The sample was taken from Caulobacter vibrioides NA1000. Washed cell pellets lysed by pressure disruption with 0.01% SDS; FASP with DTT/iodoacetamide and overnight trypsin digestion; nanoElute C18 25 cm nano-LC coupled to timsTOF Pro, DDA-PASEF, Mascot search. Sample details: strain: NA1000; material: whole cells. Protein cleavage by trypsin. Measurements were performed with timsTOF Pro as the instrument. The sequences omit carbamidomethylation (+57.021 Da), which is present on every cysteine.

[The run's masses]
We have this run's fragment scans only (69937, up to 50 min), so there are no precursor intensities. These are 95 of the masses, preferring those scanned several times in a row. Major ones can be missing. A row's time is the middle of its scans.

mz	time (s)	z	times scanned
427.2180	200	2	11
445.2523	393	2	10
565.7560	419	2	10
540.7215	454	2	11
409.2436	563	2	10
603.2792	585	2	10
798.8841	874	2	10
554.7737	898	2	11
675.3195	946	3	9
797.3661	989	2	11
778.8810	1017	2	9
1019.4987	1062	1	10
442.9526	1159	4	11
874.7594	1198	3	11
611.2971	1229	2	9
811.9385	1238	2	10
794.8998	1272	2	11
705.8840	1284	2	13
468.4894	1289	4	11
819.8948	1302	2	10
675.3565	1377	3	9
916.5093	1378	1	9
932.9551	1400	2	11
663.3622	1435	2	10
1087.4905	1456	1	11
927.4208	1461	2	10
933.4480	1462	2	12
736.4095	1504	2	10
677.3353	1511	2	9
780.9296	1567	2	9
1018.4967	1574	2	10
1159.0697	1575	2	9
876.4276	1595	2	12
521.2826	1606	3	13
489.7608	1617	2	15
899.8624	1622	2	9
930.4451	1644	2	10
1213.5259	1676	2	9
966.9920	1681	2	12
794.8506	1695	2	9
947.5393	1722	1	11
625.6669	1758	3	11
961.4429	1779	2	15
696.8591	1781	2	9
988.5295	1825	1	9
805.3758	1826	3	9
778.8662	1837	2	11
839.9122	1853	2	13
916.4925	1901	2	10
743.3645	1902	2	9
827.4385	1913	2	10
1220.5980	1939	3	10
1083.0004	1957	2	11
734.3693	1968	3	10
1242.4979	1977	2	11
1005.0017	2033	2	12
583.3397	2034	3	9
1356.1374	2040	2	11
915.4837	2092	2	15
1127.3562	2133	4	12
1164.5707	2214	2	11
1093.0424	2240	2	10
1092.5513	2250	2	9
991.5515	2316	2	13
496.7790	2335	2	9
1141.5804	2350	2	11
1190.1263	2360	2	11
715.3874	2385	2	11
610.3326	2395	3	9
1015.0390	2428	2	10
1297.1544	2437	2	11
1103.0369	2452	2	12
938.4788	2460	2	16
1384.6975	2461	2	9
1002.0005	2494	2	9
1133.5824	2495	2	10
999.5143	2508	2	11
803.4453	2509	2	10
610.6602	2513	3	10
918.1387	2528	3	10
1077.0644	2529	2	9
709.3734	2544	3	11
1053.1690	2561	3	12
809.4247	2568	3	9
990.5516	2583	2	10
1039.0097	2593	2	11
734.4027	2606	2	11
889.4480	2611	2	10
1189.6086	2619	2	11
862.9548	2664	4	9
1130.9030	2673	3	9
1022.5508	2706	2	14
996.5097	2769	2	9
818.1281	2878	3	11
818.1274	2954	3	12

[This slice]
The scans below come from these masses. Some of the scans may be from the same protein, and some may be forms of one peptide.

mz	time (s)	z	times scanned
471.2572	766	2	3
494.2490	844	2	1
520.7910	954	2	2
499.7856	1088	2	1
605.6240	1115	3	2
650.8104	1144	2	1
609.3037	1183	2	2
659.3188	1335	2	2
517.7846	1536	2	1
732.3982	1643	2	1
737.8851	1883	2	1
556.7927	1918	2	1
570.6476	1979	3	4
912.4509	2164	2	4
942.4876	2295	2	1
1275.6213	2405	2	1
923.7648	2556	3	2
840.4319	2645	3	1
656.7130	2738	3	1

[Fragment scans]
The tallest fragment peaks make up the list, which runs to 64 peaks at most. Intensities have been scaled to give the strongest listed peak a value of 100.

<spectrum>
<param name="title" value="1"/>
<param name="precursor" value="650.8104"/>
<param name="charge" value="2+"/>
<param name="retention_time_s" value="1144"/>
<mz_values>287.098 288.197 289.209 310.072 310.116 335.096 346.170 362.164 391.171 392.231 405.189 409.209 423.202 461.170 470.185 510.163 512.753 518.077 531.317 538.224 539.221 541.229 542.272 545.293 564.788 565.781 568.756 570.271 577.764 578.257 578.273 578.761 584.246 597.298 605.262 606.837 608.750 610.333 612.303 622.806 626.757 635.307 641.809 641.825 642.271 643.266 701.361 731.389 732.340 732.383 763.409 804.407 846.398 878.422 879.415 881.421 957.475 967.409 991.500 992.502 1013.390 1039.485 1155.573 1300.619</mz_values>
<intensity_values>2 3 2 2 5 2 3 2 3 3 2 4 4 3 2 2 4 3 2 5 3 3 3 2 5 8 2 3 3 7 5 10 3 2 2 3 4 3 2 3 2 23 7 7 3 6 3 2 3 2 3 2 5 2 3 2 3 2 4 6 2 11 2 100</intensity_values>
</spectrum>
Peaks accounted for: y3 +FDK 409.21, y5 +PE 635.31, y6 +K 763.41, y7 +D 878.42, y8 +L 991.50, y9++ +H 564.79, b3 +GDH 310.12, b4 +L 423.20, b5 +D 538.22, b9 1039.49, b10++ +D 577.76, b4-H2O 405.19, b10-H2O++ 568.76, prec-H2O++ 641.81, prec 1300.62
Leading candidate: GDHLDKPEFDK
Estimated confidence: confident, 99%

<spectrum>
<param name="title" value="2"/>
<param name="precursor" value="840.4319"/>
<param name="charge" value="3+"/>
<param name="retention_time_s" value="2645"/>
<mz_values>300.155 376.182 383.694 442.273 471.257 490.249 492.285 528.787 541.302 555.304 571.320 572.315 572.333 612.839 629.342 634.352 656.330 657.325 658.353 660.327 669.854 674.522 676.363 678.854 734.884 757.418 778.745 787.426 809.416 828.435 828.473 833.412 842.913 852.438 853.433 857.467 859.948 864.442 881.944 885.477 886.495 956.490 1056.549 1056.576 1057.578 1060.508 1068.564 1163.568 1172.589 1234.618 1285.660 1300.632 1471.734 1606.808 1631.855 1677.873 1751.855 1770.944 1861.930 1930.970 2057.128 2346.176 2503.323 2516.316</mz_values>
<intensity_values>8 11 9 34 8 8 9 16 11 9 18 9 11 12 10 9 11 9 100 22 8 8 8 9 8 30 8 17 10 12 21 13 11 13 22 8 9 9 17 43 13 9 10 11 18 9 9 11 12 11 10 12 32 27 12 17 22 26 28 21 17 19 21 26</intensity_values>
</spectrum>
Peaks accounted for: y4 442.27, y5 +E 571.32, y6 +S 658.35, y7 +V 757.42, y8 +A 828.47, y9 +G 885.48, y11 +DY 1163.57, y12 +A 1234.62, y17++ 852.44, b6 660.33, b12 1172.59, b13 +L 1285.66, b14++ +A 678.85, b15 +D 1471.73, b18++ +YGA 881.94, b19 +V 1861.93, b13-H2O++ 634.35, b14-H2O++ 669.85, b20-H2O 1930.97, int(LAD) 300.16
Leading candidate: AKSEMLGVAGDLLADYGAVSEPVAR
Estimated confidence: confident, 99%

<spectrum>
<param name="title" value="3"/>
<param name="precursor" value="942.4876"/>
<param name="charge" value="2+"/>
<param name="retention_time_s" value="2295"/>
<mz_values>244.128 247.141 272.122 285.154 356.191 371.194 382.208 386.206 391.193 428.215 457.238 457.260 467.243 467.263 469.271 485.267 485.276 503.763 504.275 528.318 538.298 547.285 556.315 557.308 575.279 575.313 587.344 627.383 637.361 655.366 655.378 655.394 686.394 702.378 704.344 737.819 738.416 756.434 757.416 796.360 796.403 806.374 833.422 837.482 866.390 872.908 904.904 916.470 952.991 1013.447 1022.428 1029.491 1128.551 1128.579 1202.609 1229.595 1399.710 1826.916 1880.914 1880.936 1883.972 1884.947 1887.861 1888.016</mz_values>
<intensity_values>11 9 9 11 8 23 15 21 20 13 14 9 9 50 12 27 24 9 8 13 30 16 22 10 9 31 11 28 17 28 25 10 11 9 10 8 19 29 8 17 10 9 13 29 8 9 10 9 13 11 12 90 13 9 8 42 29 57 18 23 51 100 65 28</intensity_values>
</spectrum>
Peaks accounted for: y5 587.34, y6 +D 702.38, y9 +DPD 1029.49, y10 +V 1128.55, y11 +T 1229.60, y13 +AV 1399.71, y17 1826.92, b3 +GVQ 285.15, b4 +T 386.21, b5 +V 485.28, b6 +A 556.32, b7 +V 655.38, b8 +T 756.43, b5-H2O 467.26, b6-H2O 538.30, b7-H2O 637.36, b8-H2O 738.42, b9-H2O 837.48, a6 528.32, a7 627.38, prec 1883.97
Leading candidate: GVQTVAVTVDPDDALIDR
Estimated confidence: confident, 99%

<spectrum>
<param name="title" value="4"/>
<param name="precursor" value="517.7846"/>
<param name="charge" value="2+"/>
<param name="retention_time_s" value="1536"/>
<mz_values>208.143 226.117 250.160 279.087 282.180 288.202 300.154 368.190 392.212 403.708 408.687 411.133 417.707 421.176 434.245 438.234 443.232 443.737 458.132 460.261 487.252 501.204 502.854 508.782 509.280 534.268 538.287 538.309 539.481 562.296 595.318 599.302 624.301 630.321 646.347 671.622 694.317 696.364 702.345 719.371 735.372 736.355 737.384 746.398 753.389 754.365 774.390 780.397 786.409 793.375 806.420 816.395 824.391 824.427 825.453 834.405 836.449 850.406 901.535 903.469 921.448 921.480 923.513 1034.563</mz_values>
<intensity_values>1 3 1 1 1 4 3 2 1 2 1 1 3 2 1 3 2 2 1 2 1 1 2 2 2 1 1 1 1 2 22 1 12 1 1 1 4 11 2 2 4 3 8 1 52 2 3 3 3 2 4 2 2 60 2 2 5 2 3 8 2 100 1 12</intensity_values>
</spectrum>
Peaks accounted for: y2 +LR 288.20, y5 +GSY 595.32, y6 +T 696.36, y7 +G 753.39, y8 +A 824.43, y9 +P 921.48, b3 +IPA 282.18, y3-NH3 434.25, y7-H2O 735.37, y7-NH3 736.36, y7-H2O++ 368.19, y8-H2O 806.42, y8-H2O++ 403.71, y9-H2O 903.47, prec-H2O++ 508.78, prec 1034.56, int(PAG) 226.12
Leading candidate: IPAGTGSYLR
Estimated confidence: confident, 99%

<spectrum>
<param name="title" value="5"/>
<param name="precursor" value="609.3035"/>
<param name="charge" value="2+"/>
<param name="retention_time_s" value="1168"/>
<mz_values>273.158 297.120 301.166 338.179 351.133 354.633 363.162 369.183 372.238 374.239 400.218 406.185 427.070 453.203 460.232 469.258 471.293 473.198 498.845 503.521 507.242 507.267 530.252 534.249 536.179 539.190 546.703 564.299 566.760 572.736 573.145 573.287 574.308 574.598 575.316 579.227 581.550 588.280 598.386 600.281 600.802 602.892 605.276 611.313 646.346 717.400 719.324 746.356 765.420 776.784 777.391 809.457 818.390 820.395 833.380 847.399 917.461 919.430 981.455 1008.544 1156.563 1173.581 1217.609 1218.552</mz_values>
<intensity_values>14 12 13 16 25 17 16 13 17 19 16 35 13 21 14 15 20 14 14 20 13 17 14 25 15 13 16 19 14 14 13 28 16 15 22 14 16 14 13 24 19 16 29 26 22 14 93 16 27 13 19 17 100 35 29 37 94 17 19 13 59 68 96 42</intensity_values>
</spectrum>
Peaks accounted for: y3 +CAR 406.19, y4 +Q 534.25, y5 +A 605.28, y6 +N 719.32, y7 +V 818.39, y8 +V 917.46, b5 400.22, prec 1217.61
Leading candidate: SGGVVVNAQCAR
Estimated confidence: confident, 99%

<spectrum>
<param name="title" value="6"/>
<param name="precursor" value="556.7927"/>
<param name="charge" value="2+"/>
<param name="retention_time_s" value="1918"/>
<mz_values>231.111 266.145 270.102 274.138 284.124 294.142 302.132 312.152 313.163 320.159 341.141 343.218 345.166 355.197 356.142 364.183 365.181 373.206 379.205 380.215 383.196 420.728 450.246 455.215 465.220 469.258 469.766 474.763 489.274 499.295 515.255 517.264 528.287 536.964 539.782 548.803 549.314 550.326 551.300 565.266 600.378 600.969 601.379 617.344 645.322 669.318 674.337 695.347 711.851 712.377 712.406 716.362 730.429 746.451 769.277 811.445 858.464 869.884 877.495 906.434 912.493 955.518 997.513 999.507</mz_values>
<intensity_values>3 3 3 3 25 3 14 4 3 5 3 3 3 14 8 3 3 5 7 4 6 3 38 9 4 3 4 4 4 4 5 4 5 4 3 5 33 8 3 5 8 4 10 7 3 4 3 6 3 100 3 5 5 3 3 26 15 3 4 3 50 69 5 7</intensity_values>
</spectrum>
Peaks accounted for: y3 +GFR 379.21, y4 +A 450.25, y5 +V 549.31, y6 +Y 712.38, y7 +V 811.45, y8 +T 912.49, b3 +AET 302.13, y6-NH3 695.35, b3-H2O 284.12, b4-H2O 383.20, b6-H2O 645.32, b7-H2O 716.36, a3 274.14
Leading candidate: AETVYVAGFR
Estimated confidence: confident, 99%

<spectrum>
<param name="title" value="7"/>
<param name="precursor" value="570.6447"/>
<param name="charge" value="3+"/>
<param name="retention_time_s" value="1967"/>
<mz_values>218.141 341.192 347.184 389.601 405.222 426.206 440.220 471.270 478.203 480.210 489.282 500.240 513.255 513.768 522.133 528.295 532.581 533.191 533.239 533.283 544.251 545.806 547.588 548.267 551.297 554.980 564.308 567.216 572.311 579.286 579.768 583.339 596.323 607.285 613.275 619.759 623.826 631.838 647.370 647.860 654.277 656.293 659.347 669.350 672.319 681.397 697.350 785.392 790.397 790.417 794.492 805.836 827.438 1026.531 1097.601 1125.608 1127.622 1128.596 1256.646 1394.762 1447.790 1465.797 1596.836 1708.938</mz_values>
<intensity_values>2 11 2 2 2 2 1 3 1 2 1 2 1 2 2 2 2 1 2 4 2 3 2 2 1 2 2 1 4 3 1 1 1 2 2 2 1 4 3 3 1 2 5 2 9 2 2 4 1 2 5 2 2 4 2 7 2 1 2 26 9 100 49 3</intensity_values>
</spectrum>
Peaks accounted for: y3 +HGK 341.19, y6 +IQV 681.40, y7 +L 794.49, y11++ 647.37, y12 +T 1394.76, y13 +A 1465.80, y14 +M 1596.84, b5 548.27, y5-NH3 551.30, y13-H2O 1447.79, y14-NH3++ 790.42
Leading candidate: LMATMRPDLIQVHGK
Estimated confidence: confident, 99%

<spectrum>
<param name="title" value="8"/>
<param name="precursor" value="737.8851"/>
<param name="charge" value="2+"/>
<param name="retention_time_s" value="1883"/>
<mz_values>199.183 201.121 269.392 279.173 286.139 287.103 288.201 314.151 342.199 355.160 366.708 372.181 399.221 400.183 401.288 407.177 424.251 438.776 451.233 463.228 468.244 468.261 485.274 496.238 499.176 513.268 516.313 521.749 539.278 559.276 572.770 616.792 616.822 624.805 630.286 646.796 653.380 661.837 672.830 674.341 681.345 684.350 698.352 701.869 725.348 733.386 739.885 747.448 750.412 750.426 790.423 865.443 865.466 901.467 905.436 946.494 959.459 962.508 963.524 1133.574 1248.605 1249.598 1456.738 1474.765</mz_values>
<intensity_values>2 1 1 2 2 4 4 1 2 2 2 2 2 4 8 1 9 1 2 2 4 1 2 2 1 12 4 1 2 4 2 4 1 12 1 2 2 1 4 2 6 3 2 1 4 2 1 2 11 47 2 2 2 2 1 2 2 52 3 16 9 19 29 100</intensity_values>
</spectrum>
Peaks accounted for: y2 +LR 288.20, y3 +I 401.29, y4 +D 516.31, y5 +H 653.38, y6 +P 750.43, y7 +D 865.44, y8 +P 962.51, y10 +GN 1133.57, y11 +D 1248.61, y11++ 624.81, y12++ +I 681.35, b3 +IID 342.20, b4 +G 399.22, b5 +N 513.27, b7 +PD 725.35, b9 +PH 959.46, y6-H2O++ 366.71, y12-NH3++ 672.83, b5-NH3 496.24, a2 199.18, a5 485.27, prec 1474.77, int(IDG) 286.14, int(IDGN) 400.18, int(PHDI) 463.23
Leading candidate: IIDGNPDPHDILR
Estimated confidence: confident, 99%

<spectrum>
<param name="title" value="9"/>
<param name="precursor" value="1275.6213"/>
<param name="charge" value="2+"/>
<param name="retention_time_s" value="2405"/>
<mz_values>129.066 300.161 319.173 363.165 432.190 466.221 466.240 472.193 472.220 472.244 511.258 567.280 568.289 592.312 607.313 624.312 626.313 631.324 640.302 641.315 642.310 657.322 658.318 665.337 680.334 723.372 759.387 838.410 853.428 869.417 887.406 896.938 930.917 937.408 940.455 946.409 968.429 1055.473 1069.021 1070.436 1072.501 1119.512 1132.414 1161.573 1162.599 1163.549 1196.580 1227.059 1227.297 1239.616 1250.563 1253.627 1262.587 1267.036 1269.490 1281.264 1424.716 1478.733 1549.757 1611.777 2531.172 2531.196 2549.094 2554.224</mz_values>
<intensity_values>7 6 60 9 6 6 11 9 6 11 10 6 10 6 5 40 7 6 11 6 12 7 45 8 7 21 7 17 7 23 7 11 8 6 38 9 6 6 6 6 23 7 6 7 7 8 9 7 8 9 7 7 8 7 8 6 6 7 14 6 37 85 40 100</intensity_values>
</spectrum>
Peaks accounted for: y3 +SGR 319.17, y4 +F 466.24, y5 +T 567.28, y6 +G 624.31, y7 +V 723.37, y8 +D 838.41, y12 1196.58, y13 +G 1253.63, y16 +GPA 1478.73, y17 +A 1549.76, y24++ 1161.57, b4 472.22, b6 +SV 658.32, b10 1072.50, b17 1611.78, b6-H2O 640.30, b8-H2O 869.42, b10-NH3 1055.47
Leading candidate: LDWGSVTQNAGPAGGSITDVGTFSGR
Estimated confidence: confident, 99%

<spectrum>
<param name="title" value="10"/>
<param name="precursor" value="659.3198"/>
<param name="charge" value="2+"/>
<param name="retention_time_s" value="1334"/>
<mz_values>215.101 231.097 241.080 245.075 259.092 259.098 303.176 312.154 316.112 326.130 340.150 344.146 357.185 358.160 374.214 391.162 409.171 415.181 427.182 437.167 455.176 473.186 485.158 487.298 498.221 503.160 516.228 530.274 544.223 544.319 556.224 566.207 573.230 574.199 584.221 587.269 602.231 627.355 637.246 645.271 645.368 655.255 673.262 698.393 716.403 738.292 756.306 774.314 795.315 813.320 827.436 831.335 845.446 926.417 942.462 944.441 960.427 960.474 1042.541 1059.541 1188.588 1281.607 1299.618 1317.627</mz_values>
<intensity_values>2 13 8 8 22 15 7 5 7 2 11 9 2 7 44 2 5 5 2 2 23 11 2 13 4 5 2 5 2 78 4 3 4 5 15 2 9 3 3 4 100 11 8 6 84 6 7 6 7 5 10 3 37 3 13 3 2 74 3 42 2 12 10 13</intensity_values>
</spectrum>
Peaks accounted for: y2 +QR 303.18, y3 +A 374.21, y4 +I 487.30, y5 +G 544.32, y6 +T 645.37, y7 +A 716.40, y8 +E 845.45, y9 +D 960.47, y10 +V 1059.54, y10++ 530.27, y11 +E 1188.59, b2 +EE 259.09, b3 +V 358.16, b4 +D 473.19, b5 +E 602.23, b6 +A 673.26, b7 +T 774.31, b8 +G 831.34, y3-NH3 357.19, y6-H2O 627.36, y7-H2O 698.39, y8-H2O 827.44, y9-H2O 942.46, b2-H2O 241.08, b3-H2O 340.15, b4-H2O 455.18, b5-H2O 584.22, b6-H2O 655.26, b7-H2O 756.31, b8-H2O 813.32, b9-H2O 926.42, a2 231.10, a6 645.27, prec 1317.63, int(VD) 215.10, int(DE) 245.08, int(DEA) 316.11, int(EVD) 344.15, int(VDEA) 415.18
Leading candidate: EEVDEATGIAQR
Estimated confidence: confident, 99%

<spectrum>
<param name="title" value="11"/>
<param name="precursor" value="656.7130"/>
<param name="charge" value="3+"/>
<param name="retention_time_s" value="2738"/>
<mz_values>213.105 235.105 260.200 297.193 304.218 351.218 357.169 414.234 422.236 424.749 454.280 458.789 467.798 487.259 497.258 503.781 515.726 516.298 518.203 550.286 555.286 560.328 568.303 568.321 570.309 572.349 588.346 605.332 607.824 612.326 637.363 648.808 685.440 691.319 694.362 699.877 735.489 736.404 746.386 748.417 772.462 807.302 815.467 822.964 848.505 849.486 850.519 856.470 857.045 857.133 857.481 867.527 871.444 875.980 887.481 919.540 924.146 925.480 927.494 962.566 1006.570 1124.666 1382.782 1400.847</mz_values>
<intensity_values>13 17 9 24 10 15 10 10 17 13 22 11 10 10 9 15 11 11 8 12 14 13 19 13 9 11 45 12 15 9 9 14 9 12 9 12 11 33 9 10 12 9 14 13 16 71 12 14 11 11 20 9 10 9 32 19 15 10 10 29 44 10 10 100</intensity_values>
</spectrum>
Peaks accounted for: y5 588.35, y6++ +L 351.22, y7 +F 848.51, y7++ 424.75, y8 +A 919.54, y9 +S 1006.57, y9++ 503.78, y10++ +I 560.33, y13 +PAL 1400.85, b6 568.30, b8 +PA 736.40, b9 +L 849.49, b10 +I 962.57, b15++ 748.42, b11-H2O++ 516.30, int(GLKD) 414.23
Leading candidate: GPGLKDPALISAFLDAVKR
Estimated confidence: confident, 99%

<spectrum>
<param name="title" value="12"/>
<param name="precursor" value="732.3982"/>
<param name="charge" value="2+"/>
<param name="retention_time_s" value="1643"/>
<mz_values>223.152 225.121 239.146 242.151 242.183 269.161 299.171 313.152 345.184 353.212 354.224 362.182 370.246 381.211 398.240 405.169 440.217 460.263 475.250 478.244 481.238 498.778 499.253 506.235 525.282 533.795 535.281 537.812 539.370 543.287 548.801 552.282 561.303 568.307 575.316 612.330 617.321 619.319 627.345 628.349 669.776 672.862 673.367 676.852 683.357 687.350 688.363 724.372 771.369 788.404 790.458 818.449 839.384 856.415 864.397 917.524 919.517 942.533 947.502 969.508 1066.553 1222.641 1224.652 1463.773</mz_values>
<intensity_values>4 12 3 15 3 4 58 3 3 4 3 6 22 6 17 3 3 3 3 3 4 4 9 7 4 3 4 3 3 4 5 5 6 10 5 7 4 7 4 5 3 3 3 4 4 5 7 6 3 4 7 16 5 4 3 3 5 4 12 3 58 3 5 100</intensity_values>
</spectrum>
Peaks accounted for: y4 499.25, y5 +K 627.35, y7 +ND 856.42, y8 +I 969.51, y9 +P 1066.55, y11 +GV 1222.64, b2 +LQ 242.15, b3 +G 299.17, b4 +V 398.24, b12++ 672.86, y4-H2O 481.24, y7-NH3 839.38, b2-NH3 225.12, b4-NH3 381.21, b10-NH3++ 543.29, a4 370.25, int(PIND) 440.22, int(PINDK) 568.31, b12++ isotope 673.37
Leading candidate: LQGVPINDKHIET
Estimated confidence: confident, 99%

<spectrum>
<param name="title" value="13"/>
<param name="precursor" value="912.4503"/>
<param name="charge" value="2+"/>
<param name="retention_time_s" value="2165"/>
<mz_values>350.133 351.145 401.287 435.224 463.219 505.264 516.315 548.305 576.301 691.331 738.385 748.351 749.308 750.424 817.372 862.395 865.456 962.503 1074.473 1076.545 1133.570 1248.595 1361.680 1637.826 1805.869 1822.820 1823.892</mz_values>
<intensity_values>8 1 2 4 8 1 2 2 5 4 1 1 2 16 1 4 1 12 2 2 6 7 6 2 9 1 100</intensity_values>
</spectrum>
Against scan 8, this peptide measures about 349.13 Da heavier. The peaks in common include that scan's y3, y4, y6, y7, y8, y10 and y11. Moved by the same mass: that scan's b3 to 691.33 (b6 here), b4 to 748.35 (b7 here), b5 to 862.40 (b8 here), b7 to 1074.47 (b10 here).
Peaks accounted for: y3 +ILR 401.29, y4 +D 516.32, y6 +PH 750.42, y7 +D 865.46, y8 +P 962.50, y9 +N 1076.55, y10 +G 1133.57, y11 +D 1248.60, y12 +I 1361.68, y14 +YI 1637.83, b3 +GEY 350.13, b4 +I 463.22, b5 +I 576.30, b6 +D 691.33, b7 +G 748.35, b8 +N 862.40, b10 +PD 1074.47, a4 435.22, a5 548.31, prec 1823.89, int(YIID) 505.26
Leading candidate: GEYIIDGNPDPHDILR
Estimated confidence: confident, 99%

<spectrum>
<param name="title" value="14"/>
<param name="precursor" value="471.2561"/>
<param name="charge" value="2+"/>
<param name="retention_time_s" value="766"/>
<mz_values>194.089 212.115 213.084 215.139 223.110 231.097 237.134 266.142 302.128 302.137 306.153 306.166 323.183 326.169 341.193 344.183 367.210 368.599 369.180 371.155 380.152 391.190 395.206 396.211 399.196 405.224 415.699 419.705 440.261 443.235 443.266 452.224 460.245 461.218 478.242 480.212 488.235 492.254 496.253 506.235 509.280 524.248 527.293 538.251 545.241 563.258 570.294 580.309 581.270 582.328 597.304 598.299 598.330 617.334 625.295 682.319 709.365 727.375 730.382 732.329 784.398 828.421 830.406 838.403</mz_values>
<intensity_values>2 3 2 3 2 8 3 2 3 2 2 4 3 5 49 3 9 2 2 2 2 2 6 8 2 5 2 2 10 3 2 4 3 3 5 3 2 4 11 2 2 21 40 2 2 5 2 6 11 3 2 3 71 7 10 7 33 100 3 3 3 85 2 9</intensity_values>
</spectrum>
Peaks accounted for: y3 +HGK 341.19, y4 +V 440.26, y5 +S 527.29, y6 +A 598.33, y7 +E 727.38, y8 +T 828.42, b2 +LT 215.14, b3 +E 344.18, y3-H2O 323.18, y5-H2O 509.28, y7-H2O 709.37, b3-H2O 326.17, int(TE) 231.10, int(VH) 237.13, int(TEA) 302.14, int(ASVH) 395.21
Leading candidate: LTEASVHGK
Estimated confidence: confident, 99%

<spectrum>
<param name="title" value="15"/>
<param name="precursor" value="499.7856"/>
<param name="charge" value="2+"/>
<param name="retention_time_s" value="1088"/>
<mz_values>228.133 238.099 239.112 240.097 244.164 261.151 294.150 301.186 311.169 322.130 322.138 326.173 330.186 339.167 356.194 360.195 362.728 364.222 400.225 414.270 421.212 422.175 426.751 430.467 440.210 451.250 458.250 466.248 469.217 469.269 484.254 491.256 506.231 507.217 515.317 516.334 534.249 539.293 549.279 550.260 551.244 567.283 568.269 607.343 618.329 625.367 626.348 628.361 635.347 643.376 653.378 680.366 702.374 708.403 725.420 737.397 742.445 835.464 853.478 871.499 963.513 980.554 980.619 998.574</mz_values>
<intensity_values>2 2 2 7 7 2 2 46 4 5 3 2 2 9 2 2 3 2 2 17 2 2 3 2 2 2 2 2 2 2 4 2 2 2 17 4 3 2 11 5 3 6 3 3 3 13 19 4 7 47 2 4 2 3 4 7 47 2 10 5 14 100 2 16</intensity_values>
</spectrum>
Peaks accounted for: y2 +PK 244.16, y3 +G 301.19, y4 +I 414.27, y5 +T 515.32, y6 +Q 643.38, y7 +V 742.45, b3 +QQV 356.19, b4 +Q 484.25, y6-H2O 625.37, y6-NH3 626.35, y7-NH3 725.42, y8-NH3 853.48, y8-H2O++ 426.75, b2-H2O 239.11, b2-NH3 240.10, b3-NH3 339.17, b5-H2O 567.28, b5-NH3 568.27, b6-H2O 680.37, b7-H2O 737.40, int(QV) 228.13
Leading candidate: QQVQTIGPK
Estimated confidence: confident, 99%

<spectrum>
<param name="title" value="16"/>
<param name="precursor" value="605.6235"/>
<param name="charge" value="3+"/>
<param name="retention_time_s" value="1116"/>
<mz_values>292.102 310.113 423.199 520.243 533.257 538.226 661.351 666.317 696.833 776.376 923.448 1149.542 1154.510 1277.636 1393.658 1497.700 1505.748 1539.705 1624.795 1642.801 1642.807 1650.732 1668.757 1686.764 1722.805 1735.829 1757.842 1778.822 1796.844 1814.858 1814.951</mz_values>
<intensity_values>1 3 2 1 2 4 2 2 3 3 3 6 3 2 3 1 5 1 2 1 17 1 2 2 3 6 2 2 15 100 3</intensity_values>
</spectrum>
Compared with scan 1, this peptide measures about 514.24 Da heavier. Recurring here: that scan's b3, b4 and b5. Moved by the same mass: scan 1's y3 to 923.45 (y7 here), y5 to 1149.54 (y9 here), y6 to 1277.64 (y10 here), y8 to 1505.75 (y12 here).
Peaks accounted for: y4 533.26, y5 +K 661.35, y6 +D 776.38, y7 +F 923.45, y9 +PE 1149.54, y10 +K 1277.64, y11++ +D 696.83, y12 +L 1505.75, y13 +H 1642.81, y14 +D 1757.84, b3 +GDH 310.11, b4 +L 423.20, b5 +D 538.23, b6 +K 666.32, b9++ +PEF 520.24, b10 +D 1154.51, b13 +KEQ 1539.71, b14 +E 1668.76, y13-H2O 1624.80, b3-H2O 292.10, b14-H2O 1650.73, prec 1814.86
Leading candidate: GDHLDKPEFDKEQEK
Estimated confidence: confident, 99%

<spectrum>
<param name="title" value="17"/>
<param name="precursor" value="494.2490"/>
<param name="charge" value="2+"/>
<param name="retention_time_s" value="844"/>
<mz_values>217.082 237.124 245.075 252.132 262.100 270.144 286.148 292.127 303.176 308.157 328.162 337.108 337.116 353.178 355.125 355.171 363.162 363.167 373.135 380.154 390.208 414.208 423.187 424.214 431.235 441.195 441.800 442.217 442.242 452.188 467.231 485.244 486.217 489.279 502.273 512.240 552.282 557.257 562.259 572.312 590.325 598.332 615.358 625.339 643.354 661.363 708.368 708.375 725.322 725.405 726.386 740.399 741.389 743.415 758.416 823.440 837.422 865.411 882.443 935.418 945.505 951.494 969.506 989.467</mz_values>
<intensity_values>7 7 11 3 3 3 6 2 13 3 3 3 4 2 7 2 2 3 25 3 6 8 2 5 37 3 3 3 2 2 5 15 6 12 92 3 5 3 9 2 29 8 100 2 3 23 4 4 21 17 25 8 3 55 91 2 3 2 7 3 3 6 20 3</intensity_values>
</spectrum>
Peaks accounted for: y2 +QR 303.18, y3 +Q 431.24, y4 +A 502.27, y5 +L 615.36, y6 +Q 743.42, b2 +DE 245.08, b3 +Q 373.14, b4 +L 486.22, b5 +A 557.26, y2-NH3 286.15, y3-NH3 414.21, y5-NH3 598.33, y6-NH3 726.39, b3-H2O 355.13, a2 217.08, prec-H2O++ 485.24, int(AQQ) 328.16
Leading candidate: DEQLAQQR
Estimated confidence: confident, 99%
Looks chimeric with: QTPATVNTR (2+, m/z 494.26): y3 390.21, y4 489.28, y5 590.33, y6 661.36, y7 758.42

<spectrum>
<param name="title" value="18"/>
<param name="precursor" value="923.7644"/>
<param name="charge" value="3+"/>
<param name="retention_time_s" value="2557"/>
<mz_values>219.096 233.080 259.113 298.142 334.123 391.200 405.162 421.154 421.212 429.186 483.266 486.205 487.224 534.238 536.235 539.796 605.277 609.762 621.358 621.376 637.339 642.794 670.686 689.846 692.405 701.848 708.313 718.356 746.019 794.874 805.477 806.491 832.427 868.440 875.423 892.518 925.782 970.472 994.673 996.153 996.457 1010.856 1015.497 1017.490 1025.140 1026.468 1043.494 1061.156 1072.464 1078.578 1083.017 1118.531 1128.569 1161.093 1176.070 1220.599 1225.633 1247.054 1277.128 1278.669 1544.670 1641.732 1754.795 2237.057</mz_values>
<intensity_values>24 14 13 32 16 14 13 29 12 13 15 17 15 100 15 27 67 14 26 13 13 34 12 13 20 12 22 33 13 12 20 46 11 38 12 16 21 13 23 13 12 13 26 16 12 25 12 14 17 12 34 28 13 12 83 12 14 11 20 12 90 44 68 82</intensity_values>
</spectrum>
Peaks accounted for: y2 +AE 219.10, y3 +D 334.12, y4 +S 421.15, y5 +L 534.24, y6 +A 605.28, y7 +I 718.36, y10 +PAE 1015.50, y11 +L 1128.57, y12 +P 1225.63, b11++ 642.79, b12++ +M 708.31, b13 +E 1544.67, b14 +P 1641.73, b15 +L 1754.80, b18++ +PAE 1026.47, b19++ +I 1083.02, b20++ +A 1118.53, int(PAE) 298.14, int(PLPAEI) 621.36
Leading candidate: DEQLAQQREDAMEPLPAEIALSDAE
Estimated confidence: probable, 90%

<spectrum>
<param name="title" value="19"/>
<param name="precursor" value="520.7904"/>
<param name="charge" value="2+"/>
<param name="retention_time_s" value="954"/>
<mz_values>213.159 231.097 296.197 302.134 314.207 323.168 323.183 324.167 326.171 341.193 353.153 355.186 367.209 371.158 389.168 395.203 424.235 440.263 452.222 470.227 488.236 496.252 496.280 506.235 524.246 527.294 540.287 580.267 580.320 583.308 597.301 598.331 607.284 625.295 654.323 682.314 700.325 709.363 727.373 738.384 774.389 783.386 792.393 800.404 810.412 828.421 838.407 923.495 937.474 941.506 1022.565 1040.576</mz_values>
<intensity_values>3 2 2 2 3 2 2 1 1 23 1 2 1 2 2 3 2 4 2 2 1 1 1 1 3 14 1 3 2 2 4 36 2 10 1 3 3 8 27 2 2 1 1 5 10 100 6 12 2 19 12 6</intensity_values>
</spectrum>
Against scan 14, the neutral mass is about 99.07 Da heavier. Shared peaks include scan 14's y3, y4, y5, y6, y7 and y8. Moved by the same mass: scan 14's b2 to 314.21 (b3 here).
Peaks accounted for: y3 +HGK 341.19, y4 +V 440.26, y5 +S 527.29, y6 +A 598.33, y7 +E 727.37, y8 +T 828.42, y9 +L 941.51, b2 +VL 213.16, b3 +T 314.21, y3-H2O 323.18, y3-NH3 324.17, y6-H2O 580.32, y7-H2O 709.36, y7-H2O++ 355.19, y8-H2O 810.41, y9-H2O 923.50, b3-H2O 296.20, b5-H2O 496.28, b6-H2O 583.31, prec 1040.58, int(TE) 231.10, int(TEA) 302.13, int(TEAS) 389.17, int(ASVH) 395.20
Leading candidate: VLTEASVHGK
Estimated confidence: confident, 99%

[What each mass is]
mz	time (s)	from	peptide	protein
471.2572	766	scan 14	LTEASVHGK	rpoC
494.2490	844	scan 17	DEQLAQQR	rpoC
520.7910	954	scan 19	VLTEASVHGK	rpoC
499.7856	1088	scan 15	QQVQTIGPK	iolR
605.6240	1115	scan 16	GDHLDKPEFDKEQEK	rpoC
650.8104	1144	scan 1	GDHLDKPEFDK	rpoC
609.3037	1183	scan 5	SGGVVVNAQCAR	OAR protein (A0A0H3C5J4)
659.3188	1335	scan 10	EEVDEATGIAQR	rpoC
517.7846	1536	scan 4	IPAGTGSYLR	rpoC
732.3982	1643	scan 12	LQGVPINDKHIET	rpoC
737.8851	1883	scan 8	IIDGNPDPHDILR	rpoC
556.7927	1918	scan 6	AETVYVAGFR	iolR
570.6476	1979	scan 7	LMATMRPDLIQVHGK	trpF
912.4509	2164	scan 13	GEYIIDGNPDPHDILR	rpoC
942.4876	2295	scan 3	GVQTVAVTVDPDDALIDR	trpF
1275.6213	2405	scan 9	LDWGSVTQNAGPAGGSITDVGTFSGR	Peptidoglycan-associated outer membrane lipoprotein (A0A0H3C7T2)
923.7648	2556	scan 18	DEQLAQQREDAMEPLPAEIALSDAE	rpoC
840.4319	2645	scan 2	AKSEMLGVAGDLLADYGAVSEPVAR	Competence/damage-inducible protein CinA (A0A0H3C959)
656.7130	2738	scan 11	GPGLKDPALISAFLDAVKR	trpF

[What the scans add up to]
- Scans 1, 4, 8, 10, 12, 13, 14, 16, 17, 18 and 19: 11 peptides of DNA-directed RNA polymerase subunit beta' (rpoC, Q9AAU1). These scans cover residues 1041-1052, 1203-1218, 1239-1251, 1273-1287, 1327-1336, 1353-1362 and 1372-1396 of its 1396 residues.
- Scans 3, 7 and 11: 3 peptides of N-(5'-phosphoribosyl)anthranilate isomerase (trpF, P12289). These scans cover residues 58-90 and 198-216 of its 219 residues.
- Scans 6 and 15: 2 peptides of Transcriptional regulator IolR (iolR, A0A0H3C954). These scans cover residues 152-161 and 193-201 of its 291 residues.